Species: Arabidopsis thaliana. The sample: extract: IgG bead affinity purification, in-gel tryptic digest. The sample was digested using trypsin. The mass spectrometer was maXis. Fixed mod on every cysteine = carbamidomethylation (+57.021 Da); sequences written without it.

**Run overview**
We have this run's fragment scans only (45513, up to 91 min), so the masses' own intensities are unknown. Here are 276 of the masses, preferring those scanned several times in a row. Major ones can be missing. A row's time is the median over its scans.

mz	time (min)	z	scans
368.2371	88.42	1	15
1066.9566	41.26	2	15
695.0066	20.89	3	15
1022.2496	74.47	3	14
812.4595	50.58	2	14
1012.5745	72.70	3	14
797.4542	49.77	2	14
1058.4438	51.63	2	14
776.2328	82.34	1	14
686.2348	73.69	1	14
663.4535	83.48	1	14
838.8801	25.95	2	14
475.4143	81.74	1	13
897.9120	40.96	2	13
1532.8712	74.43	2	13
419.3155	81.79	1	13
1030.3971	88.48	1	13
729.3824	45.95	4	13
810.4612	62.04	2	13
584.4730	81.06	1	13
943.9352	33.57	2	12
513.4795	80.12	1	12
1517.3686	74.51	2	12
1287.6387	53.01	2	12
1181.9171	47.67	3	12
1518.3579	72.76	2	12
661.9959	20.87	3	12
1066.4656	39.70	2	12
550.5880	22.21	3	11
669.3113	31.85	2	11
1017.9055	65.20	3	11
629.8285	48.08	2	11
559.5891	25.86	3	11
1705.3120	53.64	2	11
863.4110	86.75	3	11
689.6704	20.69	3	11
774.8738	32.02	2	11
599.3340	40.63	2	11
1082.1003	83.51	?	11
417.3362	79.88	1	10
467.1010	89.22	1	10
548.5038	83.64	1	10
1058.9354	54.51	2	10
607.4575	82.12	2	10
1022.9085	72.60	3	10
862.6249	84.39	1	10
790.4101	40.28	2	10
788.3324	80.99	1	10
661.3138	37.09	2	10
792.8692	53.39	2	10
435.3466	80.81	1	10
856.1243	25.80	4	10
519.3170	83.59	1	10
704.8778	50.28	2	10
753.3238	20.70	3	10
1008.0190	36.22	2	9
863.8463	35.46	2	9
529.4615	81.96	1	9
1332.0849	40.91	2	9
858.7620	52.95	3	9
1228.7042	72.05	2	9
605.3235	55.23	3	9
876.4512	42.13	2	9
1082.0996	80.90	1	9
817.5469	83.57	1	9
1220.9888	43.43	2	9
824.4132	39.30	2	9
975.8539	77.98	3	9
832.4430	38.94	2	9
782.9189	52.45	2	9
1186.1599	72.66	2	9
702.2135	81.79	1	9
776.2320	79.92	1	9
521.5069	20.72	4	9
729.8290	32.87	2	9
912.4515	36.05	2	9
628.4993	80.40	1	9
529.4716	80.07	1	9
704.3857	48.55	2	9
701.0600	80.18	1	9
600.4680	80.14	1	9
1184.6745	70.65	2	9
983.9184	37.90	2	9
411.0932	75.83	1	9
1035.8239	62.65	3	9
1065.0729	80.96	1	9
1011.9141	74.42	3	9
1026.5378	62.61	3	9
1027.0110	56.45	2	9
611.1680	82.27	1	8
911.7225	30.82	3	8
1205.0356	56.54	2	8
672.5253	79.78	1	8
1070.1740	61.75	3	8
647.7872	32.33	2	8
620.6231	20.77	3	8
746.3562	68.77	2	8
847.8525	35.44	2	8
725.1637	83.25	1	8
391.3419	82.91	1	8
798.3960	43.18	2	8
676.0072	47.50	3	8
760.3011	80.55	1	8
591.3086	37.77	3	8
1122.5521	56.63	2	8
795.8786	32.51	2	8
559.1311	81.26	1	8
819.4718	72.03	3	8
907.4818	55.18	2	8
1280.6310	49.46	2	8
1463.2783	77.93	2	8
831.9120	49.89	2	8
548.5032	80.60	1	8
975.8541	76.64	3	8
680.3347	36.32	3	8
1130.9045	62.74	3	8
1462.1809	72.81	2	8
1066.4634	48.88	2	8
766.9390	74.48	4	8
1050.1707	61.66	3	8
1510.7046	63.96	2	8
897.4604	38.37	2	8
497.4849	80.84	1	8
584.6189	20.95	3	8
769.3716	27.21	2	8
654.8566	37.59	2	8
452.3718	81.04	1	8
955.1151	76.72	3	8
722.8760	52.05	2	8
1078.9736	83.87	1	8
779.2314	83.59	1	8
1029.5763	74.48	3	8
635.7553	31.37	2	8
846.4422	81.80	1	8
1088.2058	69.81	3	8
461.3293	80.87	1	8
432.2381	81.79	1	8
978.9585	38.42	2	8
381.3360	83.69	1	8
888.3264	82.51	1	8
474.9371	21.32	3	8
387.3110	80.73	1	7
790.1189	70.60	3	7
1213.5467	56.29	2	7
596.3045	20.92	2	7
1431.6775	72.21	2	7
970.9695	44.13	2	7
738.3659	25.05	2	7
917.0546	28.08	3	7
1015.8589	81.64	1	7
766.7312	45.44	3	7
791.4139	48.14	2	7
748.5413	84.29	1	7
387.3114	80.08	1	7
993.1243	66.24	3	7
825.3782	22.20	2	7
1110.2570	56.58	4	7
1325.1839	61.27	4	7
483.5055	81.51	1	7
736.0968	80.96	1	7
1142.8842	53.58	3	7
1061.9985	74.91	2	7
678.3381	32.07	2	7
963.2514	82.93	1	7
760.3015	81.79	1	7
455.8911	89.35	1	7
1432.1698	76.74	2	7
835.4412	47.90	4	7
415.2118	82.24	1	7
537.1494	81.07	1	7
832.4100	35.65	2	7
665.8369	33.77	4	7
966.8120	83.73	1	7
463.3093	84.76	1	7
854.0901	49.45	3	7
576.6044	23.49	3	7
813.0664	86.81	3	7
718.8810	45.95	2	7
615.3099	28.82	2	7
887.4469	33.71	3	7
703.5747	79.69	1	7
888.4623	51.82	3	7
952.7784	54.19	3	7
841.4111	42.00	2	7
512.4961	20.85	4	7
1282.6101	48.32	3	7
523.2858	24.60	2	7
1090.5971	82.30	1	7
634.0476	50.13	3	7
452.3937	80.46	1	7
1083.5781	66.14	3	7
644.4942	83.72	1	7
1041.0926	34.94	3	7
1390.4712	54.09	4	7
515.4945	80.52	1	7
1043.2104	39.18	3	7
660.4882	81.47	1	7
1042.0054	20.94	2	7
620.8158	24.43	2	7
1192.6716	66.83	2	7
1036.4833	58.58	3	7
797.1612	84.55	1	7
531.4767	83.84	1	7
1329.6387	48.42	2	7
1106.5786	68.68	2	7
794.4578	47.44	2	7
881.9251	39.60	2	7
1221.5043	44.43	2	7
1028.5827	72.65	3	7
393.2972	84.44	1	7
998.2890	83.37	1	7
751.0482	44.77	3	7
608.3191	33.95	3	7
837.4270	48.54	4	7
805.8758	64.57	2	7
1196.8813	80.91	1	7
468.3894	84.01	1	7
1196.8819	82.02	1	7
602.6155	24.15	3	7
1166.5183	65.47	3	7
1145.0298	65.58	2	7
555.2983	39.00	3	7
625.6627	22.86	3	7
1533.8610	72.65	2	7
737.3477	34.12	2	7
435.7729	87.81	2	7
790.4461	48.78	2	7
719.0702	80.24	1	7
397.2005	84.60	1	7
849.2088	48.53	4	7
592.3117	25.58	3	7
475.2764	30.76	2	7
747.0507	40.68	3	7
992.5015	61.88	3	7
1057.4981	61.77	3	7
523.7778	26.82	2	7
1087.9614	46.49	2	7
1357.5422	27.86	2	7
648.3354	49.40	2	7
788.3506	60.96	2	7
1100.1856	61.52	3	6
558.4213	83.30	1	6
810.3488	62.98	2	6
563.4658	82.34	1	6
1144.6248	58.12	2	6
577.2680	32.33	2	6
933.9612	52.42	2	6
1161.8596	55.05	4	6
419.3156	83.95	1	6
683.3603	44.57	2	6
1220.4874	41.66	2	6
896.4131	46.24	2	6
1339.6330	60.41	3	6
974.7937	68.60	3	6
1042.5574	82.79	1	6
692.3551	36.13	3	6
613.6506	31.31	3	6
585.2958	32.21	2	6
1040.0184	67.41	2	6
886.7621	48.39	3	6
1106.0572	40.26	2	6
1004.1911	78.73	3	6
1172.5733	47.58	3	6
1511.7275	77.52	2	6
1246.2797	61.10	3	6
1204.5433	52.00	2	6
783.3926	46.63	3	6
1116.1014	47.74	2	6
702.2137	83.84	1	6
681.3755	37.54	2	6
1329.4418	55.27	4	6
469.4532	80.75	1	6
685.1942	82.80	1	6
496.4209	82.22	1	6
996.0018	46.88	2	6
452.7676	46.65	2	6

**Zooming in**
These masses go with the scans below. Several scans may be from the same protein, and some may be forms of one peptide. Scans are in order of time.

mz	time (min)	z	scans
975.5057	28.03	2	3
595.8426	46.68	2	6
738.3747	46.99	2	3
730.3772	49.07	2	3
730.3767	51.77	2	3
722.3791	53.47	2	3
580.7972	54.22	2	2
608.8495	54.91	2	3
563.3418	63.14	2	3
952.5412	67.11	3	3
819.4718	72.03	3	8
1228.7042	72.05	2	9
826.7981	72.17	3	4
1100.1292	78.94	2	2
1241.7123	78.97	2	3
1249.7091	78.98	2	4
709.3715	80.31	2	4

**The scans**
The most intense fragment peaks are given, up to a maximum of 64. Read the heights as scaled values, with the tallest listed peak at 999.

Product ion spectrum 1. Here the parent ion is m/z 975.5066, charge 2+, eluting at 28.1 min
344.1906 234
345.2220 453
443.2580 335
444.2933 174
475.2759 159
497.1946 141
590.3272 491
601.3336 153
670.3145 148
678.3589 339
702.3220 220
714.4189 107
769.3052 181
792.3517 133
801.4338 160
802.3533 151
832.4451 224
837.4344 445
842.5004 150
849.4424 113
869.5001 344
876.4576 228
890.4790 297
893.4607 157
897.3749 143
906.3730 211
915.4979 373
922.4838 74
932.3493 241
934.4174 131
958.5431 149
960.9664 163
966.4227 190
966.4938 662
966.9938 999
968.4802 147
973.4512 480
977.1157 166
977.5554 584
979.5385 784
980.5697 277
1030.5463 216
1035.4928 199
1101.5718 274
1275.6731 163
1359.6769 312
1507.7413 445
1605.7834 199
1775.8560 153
Explained peaks:
345.2220 y3 +GIR
444.2933 y4 +V
915.4979 y8
1101.5718 y10 +AD
1507.7413 y14
344.1906 b3 +KSQ
443.2580 b4 +V
590.3272 b5 +F
849.4424 b8 +STA
1035.4928 b10 +AD
1605.7834 b15
966.4938 precursor-H2O²⁺
966.9938 precursor-NH3²⁺
Candidate sequences:
1. KSQVFSTAADNQTQVGIR [good, 90%]

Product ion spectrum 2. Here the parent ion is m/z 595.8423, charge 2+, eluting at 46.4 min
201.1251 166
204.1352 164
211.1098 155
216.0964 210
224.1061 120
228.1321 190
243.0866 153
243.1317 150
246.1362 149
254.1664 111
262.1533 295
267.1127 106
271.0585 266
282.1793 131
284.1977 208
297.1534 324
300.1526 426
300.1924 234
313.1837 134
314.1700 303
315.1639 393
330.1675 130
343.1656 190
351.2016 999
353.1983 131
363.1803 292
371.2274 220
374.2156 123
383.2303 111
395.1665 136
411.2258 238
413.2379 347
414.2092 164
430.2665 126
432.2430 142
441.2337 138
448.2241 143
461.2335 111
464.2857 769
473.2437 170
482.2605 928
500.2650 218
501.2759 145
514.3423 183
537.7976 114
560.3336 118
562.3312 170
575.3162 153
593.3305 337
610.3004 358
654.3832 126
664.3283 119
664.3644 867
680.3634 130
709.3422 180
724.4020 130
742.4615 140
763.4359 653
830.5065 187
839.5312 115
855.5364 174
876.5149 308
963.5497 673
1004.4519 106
Explained peaks:
204.1352 y2 +GK
351.2016 y3 +F
464.2857 y4 +I
593.3305 y5 +E
664.3644 y6 +A
763.4359 y7 +V
876.5149 y8 +I
963.5497 y9 +S
228.1321 b2 +VQ
315.1639 b3 +S
575.3162 y5-H2O
537.7976 y10-NH3²⁺
211.1098 b2-NH3
297.1534 b3-H2O
411.2258 b4-NH3
216.0964 int QS
243.1317 int EI
282.1793 int SIV-H2O
284.1977 int IVA
300.1526 int VAE
300.1924 int SIV
314.1700 int AEI
371.2274 int SIVA
413.2379 int IVAE
Candidate sequences:
1. VQSIVAEIFGK [firm, 99%]

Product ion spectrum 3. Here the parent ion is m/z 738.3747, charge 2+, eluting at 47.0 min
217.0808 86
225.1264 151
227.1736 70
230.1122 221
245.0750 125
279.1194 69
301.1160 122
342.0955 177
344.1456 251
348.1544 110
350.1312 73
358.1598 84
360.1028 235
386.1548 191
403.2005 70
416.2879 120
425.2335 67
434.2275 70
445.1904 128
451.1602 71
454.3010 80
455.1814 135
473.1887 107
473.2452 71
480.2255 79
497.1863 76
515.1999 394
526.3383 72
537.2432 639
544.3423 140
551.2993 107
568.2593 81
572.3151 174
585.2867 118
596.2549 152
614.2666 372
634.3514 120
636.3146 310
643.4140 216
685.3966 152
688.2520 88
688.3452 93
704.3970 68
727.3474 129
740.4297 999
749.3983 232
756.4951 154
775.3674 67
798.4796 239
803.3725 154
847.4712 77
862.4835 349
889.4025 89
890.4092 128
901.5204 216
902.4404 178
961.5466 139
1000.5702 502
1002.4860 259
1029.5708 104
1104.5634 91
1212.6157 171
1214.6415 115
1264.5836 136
Explained peaks:
480.2255 y4
537.2432 y5 +G
636.3146 y6 +V
749.3983 y7 +L
862.4835 y8 +L
961.5466 y9 +V
386.1548 b3 +[Acetyl]-EVD
515.1999 b4 +E
614.2666 b5 +V
727.3474 b6 +L
473.2452 y5-CH4SO
572.3151 y6-CH4SO
685.3966 y7-CH4SO
798.4796 y8-CH4SO
497.1863 b4-H2O
596.2549 b5-H2O
358.1598 a3
344.1456 int VDE
Candidate sequences:
1. [Acetyl]-EVDEVLLVGGM[Oxidation]TR [good, 90%]

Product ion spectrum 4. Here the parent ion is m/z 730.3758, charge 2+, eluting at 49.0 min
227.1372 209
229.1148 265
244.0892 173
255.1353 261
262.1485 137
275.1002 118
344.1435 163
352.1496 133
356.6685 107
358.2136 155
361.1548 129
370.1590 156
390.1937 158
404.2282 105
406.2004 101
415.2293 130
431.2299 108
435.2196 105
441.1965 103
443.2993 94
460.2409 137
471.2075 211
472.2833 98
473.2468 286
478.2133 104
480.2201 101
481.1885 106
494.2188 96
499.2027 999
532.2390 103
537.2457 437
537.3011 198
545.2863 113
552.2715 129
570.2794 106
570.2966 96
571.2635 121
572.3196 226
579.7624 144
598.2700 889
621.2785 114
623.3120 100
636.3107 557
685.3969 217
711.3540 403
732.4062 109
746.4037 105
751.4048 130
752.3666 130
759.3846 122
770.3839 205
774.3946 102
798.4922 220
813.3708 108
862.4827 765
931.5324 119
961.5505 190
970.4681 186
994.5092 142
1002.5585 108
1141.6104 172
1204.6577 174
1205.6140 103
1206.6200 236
Compared with scan 3, this peptide measures about 16.00 Da lighter. Recurring here: scan 3's y4, y5, y6, y8 and y9. Moved by the same mass: scan 3's b3 to 370.1590, b4 to 499.2027, b5 to 598.2700, b6 to 711.3540.
Explained peaks:
480.2201 y4
537.2457 y5 +G
636.3107 y6 +V
862.4827 y8 +LL
961.5505 y9 +V
1205.6140 y11 +DE
255.1353 b2 +[Delta:H(2)C(2)]-EV
370.1590 b3 +D
499.2027 b4 +E
598.2700 b5 +V
711.3540 b6 +L
473.2468 y5-CH4SO
685.3969 y7-CH4SO
1141.6104 y11-CH4SO
352.1496 b3-H2O
481.1885 b4-H2O
227.1372 a2
471.2075 a4
570.2794 a5
344.1435 int VDE
361.1548 int VGGM[Oxidation]
Candidate sequences:
1. [Delta:H(2)C(2)]-EVDEVLLVGGM[Oxidation]TR [good, 90%]

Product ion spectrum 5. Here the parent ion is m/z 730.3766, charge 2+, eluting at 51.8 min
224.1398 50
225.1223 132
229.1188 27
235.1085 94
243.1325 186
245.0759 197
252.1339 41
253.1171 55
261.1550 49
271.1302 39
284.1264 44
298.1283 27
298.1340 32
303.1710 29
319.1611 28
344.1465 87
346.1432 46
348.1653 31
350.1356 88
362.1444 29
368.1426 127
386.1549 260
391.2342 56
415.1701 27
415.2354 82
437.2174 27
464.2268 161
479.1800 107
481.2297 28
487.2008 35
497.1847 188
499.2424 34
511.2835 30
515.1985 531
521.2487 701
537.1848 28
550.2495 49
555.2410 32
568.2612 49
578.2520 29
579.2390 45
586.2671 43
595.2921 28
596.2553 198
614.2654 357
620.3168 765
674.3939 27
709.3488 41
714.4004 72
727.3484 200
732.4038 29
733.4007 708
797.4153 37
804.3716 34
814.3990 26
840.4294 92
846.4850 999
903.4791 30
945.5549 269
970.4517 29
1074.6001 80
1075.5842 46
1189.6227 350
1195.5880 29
Against scan 3, the neutral mass is about 16.00 Da lighter. Recurring here: scan 3's b3, b4, b5 and b6. Moved by the same mass: scan 3's y4 to 464.2268, y5 to 521.2487, y6 to 620.3168, y7 to 733.4007, y8 to 846.4850.
Explained peaks:
464.2268 y4
521.2487 y5 +G
620.3168 y6 +V
733.4007 y7 +L
846.4850 y8 +L
945.5549 y9 +V
1074.6001 y10 +E
1189.6227 y11 +D
271.1302 b2 +[Acetyl]-EV
386.1549 b3 +D
515.1985 b4 +E
614.2654 b5 +V
727.3484 b6 +L
840.4294 b7 +L
415.2354 y8-NH3²⁺
253.1171 b2-H2O
368.1426 b3-H2O
497.1847 b4-H2O
596.2553 b5-H2O
243.1325 a2
487.2008 a4
586.2671 a5
229.1188 int EV
245.0759 int DE
344.1465 int VDE
Candidate sequences:
1. [Acetyl]-EVDEVLLVGGMTR [fair, 80%]

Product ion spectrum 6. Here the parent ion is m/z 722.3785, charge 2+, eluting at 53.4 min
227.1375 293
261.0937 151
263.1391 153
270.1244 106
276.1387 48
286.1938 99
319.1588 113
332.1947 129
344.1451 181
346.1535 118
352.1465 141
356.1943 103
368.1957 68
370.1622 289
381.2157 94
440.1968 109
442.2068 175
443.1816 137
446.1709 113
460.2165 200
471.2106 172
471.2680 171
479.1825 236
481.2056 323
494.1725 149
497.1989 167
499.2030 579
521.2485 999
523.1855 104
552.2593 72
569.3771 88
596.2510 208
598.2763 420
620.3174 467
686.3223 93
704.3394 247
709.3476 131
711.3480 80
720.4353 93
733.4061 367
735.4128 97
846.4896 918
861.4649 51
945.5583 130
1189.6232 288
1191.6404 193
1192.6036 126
Against scan 4, the neutral mass is about 15.99 Da lighter. The peaks in common include that scan's b3, b4, b5 and b6. Moved by the same mass: scan 4's y5 to 521.2485, y6 to 620.3174, y8 to 846.4896, y9 to 945.5583, y11 to 1189.6232.
Explained peaks:
521.2485 y5
620.3174 y6 +V
733.4061 y7 +L
846.4896 y8 +L
945.5583 y9 +V
1189.6232 y11 +DE
370.1622 b3 +[Delta:H(2)C(2)]-EVD
499.2030 b4 +E
598.2763 b5 +V
711.3480 b6 +L
352.1465 b3-H2O
227.1375 a2
471.2106 a4
344.1451 int VDE
Candidate sequences:
1. [Delta:H(2)C(2)]-EVDEVLLVGGMTR [good, 90%]

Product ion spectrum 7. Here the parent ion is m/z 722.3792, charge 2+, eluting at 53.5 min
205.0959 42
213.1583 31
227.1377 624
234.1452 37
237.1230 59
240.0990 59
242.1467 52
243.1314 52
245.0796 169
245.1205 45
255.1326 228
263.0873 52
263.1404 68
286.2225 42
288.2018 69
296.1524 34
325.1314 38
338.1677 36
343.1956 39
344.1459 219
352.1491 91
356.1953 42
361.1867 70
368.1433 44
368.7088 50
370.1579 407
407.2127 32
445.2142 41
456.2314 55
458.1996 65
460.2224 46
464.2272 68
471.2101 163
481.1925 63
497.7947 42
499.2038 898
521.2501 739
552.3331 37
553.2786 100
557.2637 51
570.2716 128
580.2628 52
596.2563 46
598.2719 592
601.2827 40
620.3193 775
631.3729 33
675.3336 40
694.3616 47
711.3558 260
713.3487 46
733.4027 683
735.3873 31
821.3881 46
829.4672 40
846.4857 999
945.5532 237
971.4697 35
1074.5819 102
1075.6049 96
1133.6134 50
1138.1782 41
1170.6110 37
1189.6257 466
The same precursor as scan 6 and at about the same time. Recurring here: scan 6's b5, b6, y5, y6, y7, y8, y9 and y11.
Explained peaks:
464.2272 y4
521.2501 y5 +G
620.3193 y6 +V
733.4027 y7 +L
846.4857 y8 +L
945.5532 y9 +V
1189.6257 y11 +DE
255.1326 b2 +[Delta:H(2)C(2)]-EV
370.1579 b3 +D
499.2038 b4 +E
598.2719 b5 +V
711.3558 b6 +L
829.4672 y8-NH3
237.1230 b2-H2O
352.1491 b3-H2O
481.1925 b4-H2O
580.2628 b5-H2O
227.1377 a2
471.2101 a4
213.1583 int VL
344.1459 int VDE
Candidate sequences:
1. [Delta:H(2)C(2)]-EVDEVLLVGGMTR [good, 90%]

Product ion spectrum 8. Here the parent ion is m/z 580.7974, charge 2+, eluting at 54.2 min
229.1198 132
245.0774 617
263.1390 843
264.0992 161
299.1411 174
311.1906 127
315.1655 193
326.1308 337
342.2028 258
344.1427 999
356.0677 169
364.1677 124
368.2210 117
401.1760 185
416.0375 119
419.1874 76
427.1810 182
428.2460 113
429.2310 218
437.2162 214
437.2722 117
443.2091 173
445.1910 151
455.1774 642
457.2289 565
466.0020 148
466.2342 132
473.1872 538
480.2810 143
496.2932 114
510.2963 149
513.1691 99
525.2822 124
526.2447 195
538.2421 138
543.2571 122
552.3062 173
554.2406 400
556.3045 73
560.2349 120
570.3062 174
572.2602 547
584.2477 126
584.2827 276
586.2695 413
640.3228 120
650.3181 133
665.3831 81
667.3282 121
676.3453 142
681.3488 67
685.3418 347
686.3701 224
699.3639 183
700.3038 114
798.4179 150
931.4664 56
Explained peaks:
264.0992 y3 +GGM
229.1198 b2 +EV
344.1427 b3 +D
473.1872 b4 +E
572.2602 b5 +V
685.3418 b6 +L
798.4179 b7 +L
326.1308 b3-H2O
455.1774 b4-H2O
554.2406 b5-H2O
667.3282 b6-H2O
445.1910 a4
342.2028 int EVL
457.2289 int DEVL
Candidate sequences:
1. EVDEVLLVGGM [firm, 99%]

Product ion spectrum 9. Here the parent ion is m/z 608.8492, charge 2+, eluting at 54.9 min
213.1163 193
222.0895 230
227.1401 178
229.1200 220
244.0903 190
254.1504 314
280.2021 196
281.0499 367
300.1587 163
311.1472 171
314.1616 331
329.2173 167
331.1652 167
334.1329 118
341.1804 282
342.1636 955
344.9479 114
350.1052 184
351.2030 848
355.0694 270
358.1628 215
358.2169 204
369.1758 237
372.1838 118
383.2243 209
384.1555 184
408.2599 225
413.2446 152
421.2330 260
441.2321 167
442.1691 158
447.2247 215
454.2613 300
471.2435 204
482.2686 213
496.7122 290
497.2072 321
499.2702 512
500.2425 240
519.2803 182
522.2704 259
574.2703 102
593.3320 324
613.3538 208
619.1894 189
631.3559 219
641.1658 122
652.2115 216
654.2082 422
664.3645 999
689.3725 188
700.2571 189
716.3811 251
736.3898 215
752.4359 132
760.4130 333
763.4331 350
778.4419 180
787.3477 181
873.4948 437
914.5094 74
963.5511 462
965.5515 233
Against scan 2, the neutral mass is about 26.01 Da heavier. Recurring here: scan 2's y3, y5, y6, y7 and y9. Moved by the same mass: scan 2's b2 to 254.1504, b3 to 341.1804.
Explained peaks:
351.2030 y3 +FGK
593.3320 y5 +EI
664.3645 y6 +A
763.4331 y7 +V
963.5511 y9 +SI
254.1504 b2 +[Delta:H(2)C(2)]-VQ
341.1804 b3 +S
454.2613 b4 +I
736.3898 b7-NH3
447.2247 int EIFG
Candidate sequences:
1. [Delta:H(2)C(2)]-VQSIVAEIFGK [fair, 80%]

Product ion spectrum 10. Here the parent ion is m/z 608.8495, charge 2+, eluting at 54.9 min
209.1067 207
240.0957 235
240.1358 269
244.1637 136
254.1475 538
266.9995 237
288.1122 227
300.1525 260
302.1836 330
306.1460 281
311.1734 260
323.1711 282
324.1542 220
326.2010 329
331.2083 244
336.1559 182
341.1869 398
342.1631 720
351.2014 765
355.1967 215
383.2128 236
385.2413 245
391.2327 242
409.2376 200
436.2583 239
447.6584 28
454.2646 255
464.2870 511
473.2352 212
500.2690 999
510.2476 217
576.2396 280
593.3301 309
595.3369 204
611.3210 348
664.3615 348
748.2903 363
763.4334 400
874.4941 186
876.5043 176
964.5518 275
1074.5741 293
Against scan 2, this peptide measures about 26.01 Da heavier. The peaks in common include scan 2's y3, y4, y5, y6, y7 and y8. Moved by the same mass: that scan's b2 to 254.1475, b3 to 341.1869.
Explained peaks:
351.2014 y3 +FGK
464.2870 y4 +I
593.3301 y5 +E
664.3615 y6 +A
763.4334 y7 +V
876.5043 y8 +I
254.1475 b2 +[Delta:H(2)C(2)]-VQ
341.1869 b3 +S
454.2646 b4 +I
1074.5741 y10-NH3
323.1711 b3-H2O
324.1542 b3-NH3
436.2583 b4-H2O
300.1525 int VAE
Candidate sequences:
1. [Delta:H(2)C(2)]-VQSIVAEIFGK [good, 90%]

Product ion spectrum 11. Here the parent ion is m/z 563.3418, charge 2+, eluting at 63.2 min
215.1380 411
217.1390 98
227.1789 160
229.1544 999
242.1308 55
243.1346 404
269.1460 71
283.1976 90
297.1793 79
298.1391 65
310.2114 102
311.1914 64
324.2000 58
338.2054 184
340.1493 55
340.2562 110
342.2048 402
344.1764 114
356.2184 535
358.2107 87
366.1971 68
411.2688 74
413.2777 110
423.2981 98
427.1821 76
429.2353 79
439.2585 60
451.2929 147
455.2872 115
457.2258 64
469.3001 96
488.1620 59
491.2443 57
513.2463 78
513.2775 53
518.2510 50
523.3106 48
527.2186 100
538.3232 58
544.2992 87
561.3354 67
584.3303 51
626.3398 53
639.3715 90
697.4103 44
Explained peaks:
229.1544 y2 +PL
544.2992 y5 +DVT
243.1346 b2 +EL
356.2184 b3 +L
469.3001 b4 +L
697.4103 b6 +LD
639.3715 y6-H2O
338.2054 b3-H2O
451.2929 b4-H2O
215.1380 a2
342.2048 int LLD
429.2353 int LDVT
455.2872 int LLLD
Candidate sequences:
1. ELLLLDVTPL [firm, 99%]

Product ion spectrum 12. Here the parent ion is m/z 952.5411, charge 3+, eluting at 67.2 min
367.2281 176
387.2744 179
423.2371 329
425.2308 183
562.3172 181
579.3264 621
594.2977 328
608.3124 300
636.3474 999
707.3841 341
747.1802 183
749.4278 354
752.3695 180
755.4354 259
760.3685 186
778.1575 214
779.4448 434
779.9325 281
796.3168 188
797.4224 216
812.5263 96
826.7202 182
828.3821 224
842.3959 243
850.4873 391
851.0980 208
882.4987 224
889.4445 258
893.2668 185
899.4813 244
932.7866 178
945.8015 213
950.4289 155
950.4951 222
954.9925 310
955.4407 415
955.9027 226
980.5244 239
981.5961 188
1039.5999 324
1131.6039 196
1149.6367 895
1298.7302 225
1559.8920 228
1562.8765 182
Explained peaks:
423.2371 y3 +FTR
579.3264 y5 +GV
636.3474 y6 +G
749.4278 y7 +L
850.4873 y8 +T
1149.6367 y11 +GIE
1559.8920 y15
755.4354 b7
981.5961 b9 +LL
882.4987 b17²⁺
1131.6039 y11-H2O
Candidate sequences:
1. GDVKELLLLDVTPLSLGIETLGGVFTR [good, 90%]

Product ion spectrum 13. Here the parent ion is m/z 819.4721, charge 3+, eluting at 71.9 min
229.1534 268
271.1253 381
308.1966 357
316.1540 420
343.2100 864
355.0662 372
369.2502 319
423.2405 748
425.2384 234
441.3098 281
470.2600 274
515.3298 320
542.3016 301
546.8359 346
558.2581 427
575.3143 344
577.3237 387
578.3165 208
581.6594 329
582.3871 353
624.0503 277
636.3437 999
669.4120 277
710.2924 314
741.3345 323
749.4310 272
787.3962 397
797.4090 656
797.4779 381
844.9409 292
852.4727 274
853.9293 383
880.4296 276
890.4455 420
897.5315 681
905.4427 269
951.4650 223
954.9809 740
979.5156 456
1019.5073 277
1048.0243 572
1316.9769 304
Compared with scan 12, this peptide measures about 399.21 Da lighter. The peaks in common include that scan's y3, y6 and y7. Shifted by that mass: that scan's b9 to 582.3871 (b5 here).
Explained peaks:
423.2405 y3 +FTR
636.3437 y6 +GGV
749.4310 y7 +L
979.5156 y9 +ET
575.3143 y11²⁺ +GI
582.3871 b5
897.5315 b8 +DVT
Candidate sequences:
1. ELLLLDVTPLSLGIETLGGVFTR [good, 90%]

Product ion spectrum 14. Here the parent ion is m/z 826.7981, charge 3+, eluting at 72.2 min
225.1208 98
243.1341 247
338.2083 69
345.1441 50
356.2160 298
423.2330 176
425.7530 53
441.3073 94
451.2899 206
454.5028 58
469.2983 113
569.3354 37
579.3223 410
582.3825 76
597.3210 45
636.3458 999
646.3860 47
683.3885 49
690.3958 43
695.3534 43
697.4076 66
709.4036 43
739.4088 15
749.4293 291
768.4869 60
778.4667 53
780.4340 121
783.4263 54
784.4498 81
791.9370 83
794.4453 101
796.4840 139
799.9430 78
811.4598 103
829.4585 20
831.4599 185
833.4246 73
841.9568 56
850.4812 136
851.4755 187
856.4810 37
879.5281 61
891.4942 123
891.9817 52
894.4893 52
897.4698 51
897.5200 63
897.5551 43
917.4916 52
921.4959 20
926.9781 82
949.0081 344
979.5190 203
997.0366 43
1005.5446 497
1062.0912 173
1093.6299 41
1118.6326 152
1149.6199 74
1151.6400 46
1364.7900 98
Compared with scan 13, this peptide measures about 21.98 Da heavier. Recurring here: that scan's b5, b8, y3, y6 and y7.
Explained peaks:
423.2330 y3 +FTR
579.3223 y5 +GV
636.3458 y6 +G
749.4293 y7 +L
850.4812 y8 +T
841.9568 y16²⁺
891.4942 y17²⁺ +V
949.0081 y18²⁺ +D
1005.5446 y19²⁺ +L
1062.0912 y20²⁺ +L
1118.6326 y21²⁺ +L
243.1341 b2 +EL
356.2160 b3 +L
469.2983 b4 +L
582.3825 b5 +L
697.4076 b6 +D
796.4840 b7 +V
897.5200 b8 +T
1364.7900 b13
997.0366 y19-NH3²⁺
225.1208 b2-H2O
338.2083 b3-H2O
451.2899 b4-H2O
778.4667 b7-H2O
879.5281 b8-H2O
441.3073 a4
768.4869 a7
Candidate sequences:
1. ELLLLDVTPLSLGIETLGGVFTR + a sodium ion in place of a proton (+21.982 Da) (site open) [good, 90%]

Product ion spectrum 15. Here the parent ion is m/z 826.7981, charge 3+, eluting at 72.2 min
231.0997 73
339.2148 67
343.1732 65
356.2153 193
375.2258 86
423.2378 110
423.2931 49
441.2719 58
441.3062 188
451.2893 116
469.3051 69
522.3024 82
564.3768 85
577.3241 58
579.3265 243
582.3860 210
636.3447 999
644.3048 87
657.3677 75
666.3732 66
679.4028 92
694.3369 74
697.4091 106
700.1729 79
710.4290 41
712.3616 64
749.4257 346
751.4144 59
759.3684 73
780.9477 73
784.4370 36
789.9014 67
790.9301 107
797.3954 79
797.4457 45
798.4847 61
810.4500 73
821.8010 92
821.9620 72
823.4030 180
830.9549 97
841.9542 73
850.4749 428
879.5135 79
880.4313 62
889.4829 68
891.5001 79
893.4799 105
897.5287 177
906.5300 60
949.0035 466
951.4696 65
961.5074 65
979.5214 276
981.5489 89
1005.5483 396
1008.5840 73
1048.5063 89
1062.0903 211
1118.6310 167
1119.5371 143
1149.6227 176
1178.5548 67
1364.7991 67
Same precursor as scan 14 and at about the same time. The peaks in common include that scan's y7, y8, y16²⁺, y17²⁺, y18²⁺, y19²⁺, y20²⁺ and y21²⁺.
Explained peaks:
423.2378 y3 +FTR
522.3024 y4 +V
579.3265 y5 +G
636.3447 y6 +G
749.4257 y7 +L
375.2258 y7²⁺
850.4749 y8 +T
841.9542 y16²⁺
891.5001 y17²⁺ +V
949.0035 y18²⁺ +D
1005.5483 y19²⁺ +L
1062.0903 y20²⁺ +L
1118.6310 y21²⁺ +L
356.2153 b3 +ELL
469.3051 b4 +L
582.3860 b5 +L
697.4091 b6 +D
897.5287 b8 +VT
1364.7991 b13
451.2893 b4-H2O
564.3768 b5-H2O
679.4028 b6-H2O
879.5135 b8-H2O
441.3062 a4
441.2719 int LLDV
Candidate sequences:
1. ELLLLDVTPLSLGIETLGGVFTR plus a sodium ion in place of a proton (+21.982 Da), site not determined [good, 90%]

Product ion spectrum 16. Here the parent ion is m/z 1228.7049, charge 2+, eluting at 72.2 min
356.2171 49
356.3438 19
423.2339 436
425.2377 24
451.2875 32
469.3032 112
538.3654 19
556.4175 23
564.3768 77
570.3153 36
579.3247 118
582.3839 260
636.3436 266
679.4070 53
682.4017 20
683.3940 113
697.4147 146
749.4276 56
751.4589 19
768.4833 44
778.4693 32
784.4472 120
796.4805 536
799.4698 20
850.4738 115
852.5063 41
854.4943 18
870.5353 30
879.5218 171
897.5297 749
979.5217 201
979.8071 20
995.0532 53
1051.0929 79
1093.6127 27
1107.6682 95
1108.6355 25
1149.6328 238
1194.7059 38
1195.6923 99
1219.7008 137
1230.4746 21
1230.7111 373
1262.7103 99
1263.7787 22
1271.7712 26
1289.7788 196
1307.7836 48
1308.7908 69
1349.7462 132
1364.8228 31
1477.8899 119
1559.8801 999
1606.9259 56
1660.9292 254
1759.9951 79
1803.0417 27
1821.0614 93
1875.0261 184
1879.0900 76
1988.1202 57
Same neutral mass as scan 13, at another charge and at about the same time. Shared peaks include that scan's b5, b8, y3, y6, y7 and y9.
Explained peaks:
423.2339 y3 +FTR
579.3247 y5 +GV
636.3436 y6 +G
749.4276 y7 +L
850.4738 y8 +T
979.5217 y9 +E
1149.6328 y11 +GI
1262.7103 y12 +L
1349.7462 y13 +S
1559.8801 y15 +PL
1660.9292 y16 +T
1759.9951 y17 +V
1875.0261 y18 +D
1988.1202 y19 +L
1051.0929 y20²⁺ +L
356.2171 b3 +ELL
469.3032 b4 +L
582.3839 b5 +L
697.4147 b6 +D
796.4805 b7 +V
897.5297 b8 +T
1107.6682 b10 +PL
1194.7059 b11 +S
1307.7836 b12 +L
1477.8899 b14 +GI
1606.9259 b15 +E
1821.0614 b17 +TL
451.2875 b4-H2O
564.3768 b5-H2O
679.4070 b6-H2O
778.4693 b7-H2O
879.5218 b8-H2O
1289.7788 b12-H2O
1803.0417 b17-H2O
768.4833 a7
1219.7008 precursor-H2O²⁺
1308.7908 b12+i
Candidate sequences:
1. ELLLLDVTPLSLGIETLGGVFTR [firm, 99%]

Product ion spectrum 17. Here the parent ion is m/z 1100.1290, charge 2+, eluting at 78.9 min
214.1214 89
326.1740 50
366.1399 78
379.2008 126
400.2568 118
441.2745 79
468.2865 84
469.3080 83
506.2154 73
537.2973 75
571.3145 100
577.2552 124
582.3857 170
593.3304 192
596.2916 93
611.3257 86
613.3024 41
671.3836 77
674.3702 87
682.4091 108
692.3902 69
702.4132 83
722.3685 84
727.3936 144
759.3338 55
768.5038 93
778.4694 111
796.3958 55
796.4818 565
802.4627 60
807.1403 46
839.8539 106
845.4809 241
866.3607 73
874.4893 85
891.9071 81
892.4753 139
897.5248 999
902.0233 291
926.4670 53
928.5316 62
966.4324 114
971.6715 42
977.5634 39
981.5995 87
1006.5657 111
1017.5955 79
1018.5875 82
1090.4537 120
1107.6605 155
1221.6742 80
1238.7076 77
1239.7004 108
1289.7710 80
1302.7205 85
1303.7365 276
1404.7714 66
Against scan 13, the neutral mass is about 257.15 Da lighter. Recurring here: that scan's b5 and b8. Moved by the same mass: that scan's y6 to 379.2008 (y4 here), y9 to 722.3685 (y7 here).
Explained peaks:
379.2008 y4
593.3304 y6 +TL
722.3685 y7 +E
892.4753 y9 +GI
1302.7205 y13
469.3080 b4
582.3857 b5 +L
796.4818 b7 +DV
897.5248 b8 +T
1107.6605 b10 +PL
778.4694 b7-H2O
1289.7710 b12-H2O
Candidate sequences:
1. ELLLLDVTPLSLGIETLGGVF [good, 90%]

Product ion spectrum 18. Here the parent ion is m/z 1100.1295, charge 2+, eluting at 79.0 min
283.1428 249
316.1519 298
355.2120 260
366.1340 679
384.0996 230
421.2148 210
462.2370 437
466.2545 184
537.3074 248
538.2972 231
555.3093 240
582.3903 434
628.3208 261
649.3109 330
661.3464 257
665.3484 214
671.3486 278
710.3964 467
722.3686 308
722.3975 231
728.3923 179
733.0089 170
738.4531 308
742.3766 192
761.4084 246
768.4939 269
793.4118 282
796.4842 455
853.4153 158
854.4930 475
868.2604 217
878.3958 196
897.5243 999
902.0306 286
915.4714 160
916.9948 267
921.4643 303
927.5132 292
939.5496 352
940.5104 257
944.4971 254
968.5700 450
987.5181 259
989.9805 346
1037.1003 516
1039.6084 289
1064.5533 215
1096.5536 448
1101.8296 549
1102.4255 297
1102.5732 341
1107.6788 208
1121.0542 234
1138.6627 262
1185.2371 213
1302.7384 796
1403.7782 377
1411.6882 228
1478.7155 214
The same precursor as scan 17 and at about the same time. The peaks in common include scan 17's b5, b7, b8, b10, y7 and y13.
Explained peaks:
722.3686 y7
1302.7384 y13
1403.7782 y14 +T
582.3903 b5
796.4842 b7 +DV
897.5243 b8 +T
1107.6788 b10 +PL
768.4939 a7
Candidate sequences:
1. ELLLLDVTPLSLGIETLGGVF [fair, 70%]

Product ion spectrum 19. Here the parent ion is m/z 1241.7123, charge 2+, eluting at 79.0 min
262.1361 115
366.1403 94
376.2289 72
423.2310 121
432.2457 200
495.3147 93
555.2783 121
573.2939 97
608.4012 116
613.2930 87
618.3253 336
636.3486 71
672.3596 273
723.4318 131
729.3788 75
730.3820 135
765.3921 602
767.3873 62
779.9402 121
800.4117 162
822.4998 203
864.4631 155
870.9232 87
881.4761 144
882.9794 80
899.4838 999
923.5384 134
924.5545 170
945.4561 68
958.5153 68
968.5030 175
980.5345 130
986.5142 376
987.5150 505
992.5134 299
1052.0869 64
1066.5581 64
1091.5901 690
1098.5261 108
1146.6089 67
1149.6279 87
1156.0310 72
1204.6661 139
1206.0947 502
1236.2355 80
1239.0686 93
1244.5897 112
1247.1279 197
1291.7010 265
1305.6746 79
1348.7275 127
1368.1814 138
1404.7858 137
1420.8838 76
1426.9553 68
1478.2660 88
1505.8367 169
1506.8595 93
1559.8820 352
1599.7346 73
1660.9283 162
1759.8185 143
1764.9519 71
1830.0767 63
Explained peaks:
423.2310 y3 +FTR
636.3486 y6 +GGV
1149.6279 y11
1559.8820 y15
1660.9283 y16 +T
495.3147 b4
608.4012 b5 +L
723.4318 b6 +D
822.4998 b7 +V
923.5384 b8 +T
Candidate sequences:
1. [Delta:H(2)C(2)]-ELLLLDVTPLSLGIETLGGVFTR [tentative, 40%]

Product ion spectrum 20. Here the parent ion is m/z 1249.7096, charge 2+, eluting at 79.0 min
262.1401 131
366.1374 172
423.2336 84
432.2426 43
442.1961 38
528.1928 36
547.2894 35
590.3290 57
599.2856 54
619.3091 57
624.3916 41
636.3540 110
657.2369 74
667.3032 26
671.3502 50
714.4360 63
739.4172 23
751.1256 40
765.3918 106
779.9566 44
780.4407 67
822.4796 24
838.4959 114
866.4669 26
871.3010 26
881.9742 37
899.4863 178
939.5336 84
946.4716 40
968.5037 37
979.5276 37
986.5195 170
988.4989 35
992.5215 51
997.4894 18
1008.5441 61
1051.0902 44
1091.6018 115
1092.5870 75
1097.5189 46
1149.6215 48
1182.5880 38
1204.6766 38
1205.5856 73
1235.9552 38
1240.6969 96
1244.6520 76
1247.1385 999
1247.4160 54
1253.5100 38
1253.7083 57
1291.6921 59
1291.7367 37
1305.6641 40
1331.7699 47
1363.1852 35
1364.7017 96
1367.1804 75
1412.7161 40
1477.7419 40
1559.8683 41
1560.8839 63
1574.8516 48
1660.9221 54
Explained peaks:
423.2336 y3 +FTR
636.3540 y6 +GGV
979.5276 y9 +ETL
1092.5870 y10 +I
1149.6215 y11 +G
1559.8683 y15
780.4407 y15²⁺
1660.9221 y16 +T
1051.0902 y20²⁺
624.3916 b5
739.4172 b6 +D
838.4959 b7 +V
939.5336 b8 +T
619.3091 y6-NH3
1331.7699 b12-H2O
1240.6969 precursor-H2O²⁺
1560.8839 y15+i
Candidate sequences:
1. [Acetyl]-ELLLLDVTPLSLGIETLGGVFTR [tentative, 40%]

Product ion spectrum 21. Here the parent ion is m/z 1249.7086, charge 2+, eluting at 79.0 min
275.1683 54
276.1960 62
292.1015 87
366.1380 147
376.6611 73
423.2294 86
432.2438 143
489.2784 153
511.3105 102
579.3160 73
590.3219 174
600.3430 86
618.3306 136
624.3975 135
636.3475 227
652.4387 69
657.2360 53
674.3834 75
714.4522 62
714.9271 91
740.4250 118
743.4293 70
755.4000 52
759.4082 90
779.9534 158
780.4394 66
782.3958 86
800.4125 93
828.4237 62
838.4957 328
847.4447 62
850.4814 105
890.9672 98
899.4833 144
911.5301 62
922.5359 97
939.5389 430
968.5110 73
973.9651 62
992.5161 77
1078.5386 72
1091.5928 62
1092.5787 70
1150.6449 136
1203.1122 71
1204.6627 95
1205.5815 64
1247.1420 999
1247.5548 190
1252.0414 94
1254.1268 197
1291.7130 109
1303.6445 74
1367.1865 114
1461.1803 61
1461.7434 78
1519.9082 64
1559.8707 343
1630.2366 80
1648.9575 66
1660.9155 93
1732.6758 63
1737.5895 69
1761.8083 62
Explained peaks:
423.2294 y3 +FTR
579.3160 y5 +GV
636.3475 y6 +G
850.4814 y8 +TL
1559.8707 y15
780.4394 y15²⁺
1660.9155 y16 +T
511.3105 b4
624.3975 b5 +L
838.4957 b7 +DV
939.5389 b8 +T
1519.9082 b14
1648.9575 b15 +E
618.3306 y6-H2O
Candidate sequences:
1. [Acetyl]-ELLLLDVTPLSLGIETLGGVFTR [tentative, 40%]

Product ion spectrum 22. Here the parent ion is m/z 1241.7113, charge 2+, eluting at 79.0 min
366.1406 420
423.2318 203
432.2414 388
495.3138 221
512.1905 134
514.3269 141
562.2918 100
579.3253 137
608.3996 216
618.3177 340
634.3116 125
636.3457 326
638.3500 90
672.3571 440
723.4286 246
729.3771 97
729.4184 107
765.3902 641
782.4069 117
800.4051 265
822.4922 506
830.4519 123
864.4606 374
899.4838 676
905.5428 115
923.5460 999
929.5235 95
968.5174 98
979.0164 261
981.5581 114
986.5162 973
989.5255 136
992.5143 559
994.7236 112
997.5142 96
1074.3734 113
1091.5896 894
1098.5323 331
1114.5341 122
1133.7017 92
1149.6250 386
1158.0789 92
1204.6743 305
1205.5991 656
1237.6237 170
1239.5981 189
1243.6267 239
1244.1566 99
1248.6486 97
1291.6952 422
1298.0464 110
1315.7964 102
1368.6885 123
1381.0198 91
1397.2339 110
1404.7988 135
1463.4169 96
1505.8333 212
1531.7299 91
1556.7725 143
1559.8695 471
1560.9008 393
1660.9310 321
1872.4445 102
Explained peaks:
423.2318 y3 +FTR
579.3253 y5 +GV
636.3457 y6 +G
1149.6250 y11
1559.8695 y15
1660.9310 y16 +T
495.3138 b4
608.3996 b5 +L
723.4286 b6 +D
822.4922 b7 +V
923.5460 b8 +T
1133.7017 b10 +PL
562.2918 y5-NH3
905.5428 b8-H2O
1315.7964 b12-H2O
Candidate sequences:
1. [Delta:H(2)C(2)]-ELLLLDVTPLSLGIETLGGVFTR [tentative, 40%]

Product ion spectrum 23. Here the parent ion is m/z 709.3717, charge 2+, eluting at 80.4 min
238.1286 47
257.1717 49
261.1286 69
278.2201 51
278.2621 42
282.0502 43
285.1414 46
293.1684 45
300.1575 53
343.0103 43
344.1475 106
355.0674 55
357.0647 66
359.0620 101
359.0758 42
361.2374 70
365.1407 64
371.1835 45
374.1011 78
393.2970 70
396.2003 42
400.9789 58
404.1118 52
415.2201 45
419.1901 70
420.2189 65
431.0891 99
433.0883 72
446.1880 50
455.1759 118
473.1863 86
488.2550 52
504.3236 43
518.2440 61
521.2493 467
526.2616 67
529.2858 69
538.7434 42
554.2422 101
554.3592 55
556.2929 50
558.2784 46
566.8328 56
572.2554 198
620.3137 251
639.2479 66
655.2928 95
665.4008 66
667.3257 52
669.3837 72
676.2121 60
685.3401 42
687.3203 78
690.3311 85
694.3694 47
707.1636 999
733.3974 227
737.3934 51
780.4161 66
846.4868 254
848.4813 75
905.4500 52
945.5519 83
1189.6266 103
Compared with scan 6, the neutral mass is about 26.01 Da lighter. The peaks in common include scan 6's y5, y6, y7, y8, y9 and y11. Shifted by that mass: scan 6's b3 to 344.1475, b4 to 473.1863, b5 to 572.2554, b6 to 685.3401.
Explained peaks:
521.2493 y5
620.3137 y6 +V
733.3974 y7 +L
846.4868 y8 +L
945.5519 y9 +V
1189.6266 y11 +DE
344.1475 b3 +EVD
473.1863 b4 +E
572.2554 b5 +V
685.3401 b6 +L
529.2858 y10-NH3²⁺
455.1759 b4-H2O
554.2422 b5-H2O
667.3257 b6-H2O
780.4161 b7-H2O
Candidate sequences:
1. EVDEVLLVGGMTR [firm, 99%]

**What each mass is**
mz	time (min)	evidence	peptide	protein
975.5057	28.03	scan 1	KSQVFSTAADNQTQVGIR	HSP70-10
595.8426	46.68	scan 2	VQSIVAEIFGK	HSP70-10
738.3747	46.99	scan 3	[Acetyl]-EVDEVLLVGGM[Oxidation]TR	HSP70-10 (or a close relative)
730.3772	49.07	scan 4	[Delta:H(2)C(2)]-EVDEVLLVGGM[Oxidation]TR	HSP70-10 (or a close relative)
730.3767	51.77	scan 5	[Acetyl]-EVDEVLLVGGMTR (uncertain)	HSP70-10 (or a close relative), if the peptide is right
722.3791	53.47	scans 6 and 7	[Delta:H(2)C(2)]-EVDEVLLVGGMTR	HSP70-10 (or a close relative)
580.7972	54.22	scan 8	EVDEVLLVGGM	HSP70-10 (or a close relative)
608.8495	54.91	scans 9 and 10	[Delta:H(2)C(2)]-VQSIVAEIFGK	HSP70-10
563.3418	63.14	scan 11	ELLLLDVTPL	HSP70-10
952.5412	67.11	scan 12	GDVKELLLLDVTPLSLGIETLGGVFTR	HSP70-10
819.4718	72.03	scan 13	ELLLLDVTPLSLGIETLGGVFTR	HSP70-10
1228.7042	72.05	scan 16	ELLLLDVTPLSLGIETLGGVFTR	HSP70-10
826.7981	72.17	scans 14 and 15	ELLLLDVTPLSLGIETLGGVFTR, carrying a sodium ion in place of a proton (+21.982 Da) at an undetermined site	HSP70-10
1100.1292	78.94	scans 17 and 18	ELLLLDVTPLSLGIETLGGVF	HSP70-10
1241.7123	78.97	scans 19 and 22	[Delta:H(2)C(2)]-ELLLLDVTPLSLGIETLGGVFTR (only a guess)	HSP70-10, if the peptide is right
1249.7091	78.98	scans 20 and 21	[Acetyl]-ELLLLDVTPLSLGIETLGGVFTR (only a guess)	HSP70-10, if the peptide is right
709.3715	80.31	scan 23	EVDEVLLVGGMTR	HSP70-10 (or a close relative)

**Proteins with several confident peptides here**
- Scans 1, 2, 3, 4, 6, 7, 8, 10, 11, 12, 13, 14, 15, 16, 17 and 23: 8 peptides of Heat shock 70 kDa protein 10, mitochondrial (HSP70-10, Q9LDZ0). These scans cover residues 382-394, 398-408, 433-459 and 471-488 of its 682 residues. 2 of the peptides could also come from a close relative. Scans 5, 9, 18, 19, 20, 21 and 22 may belong here too.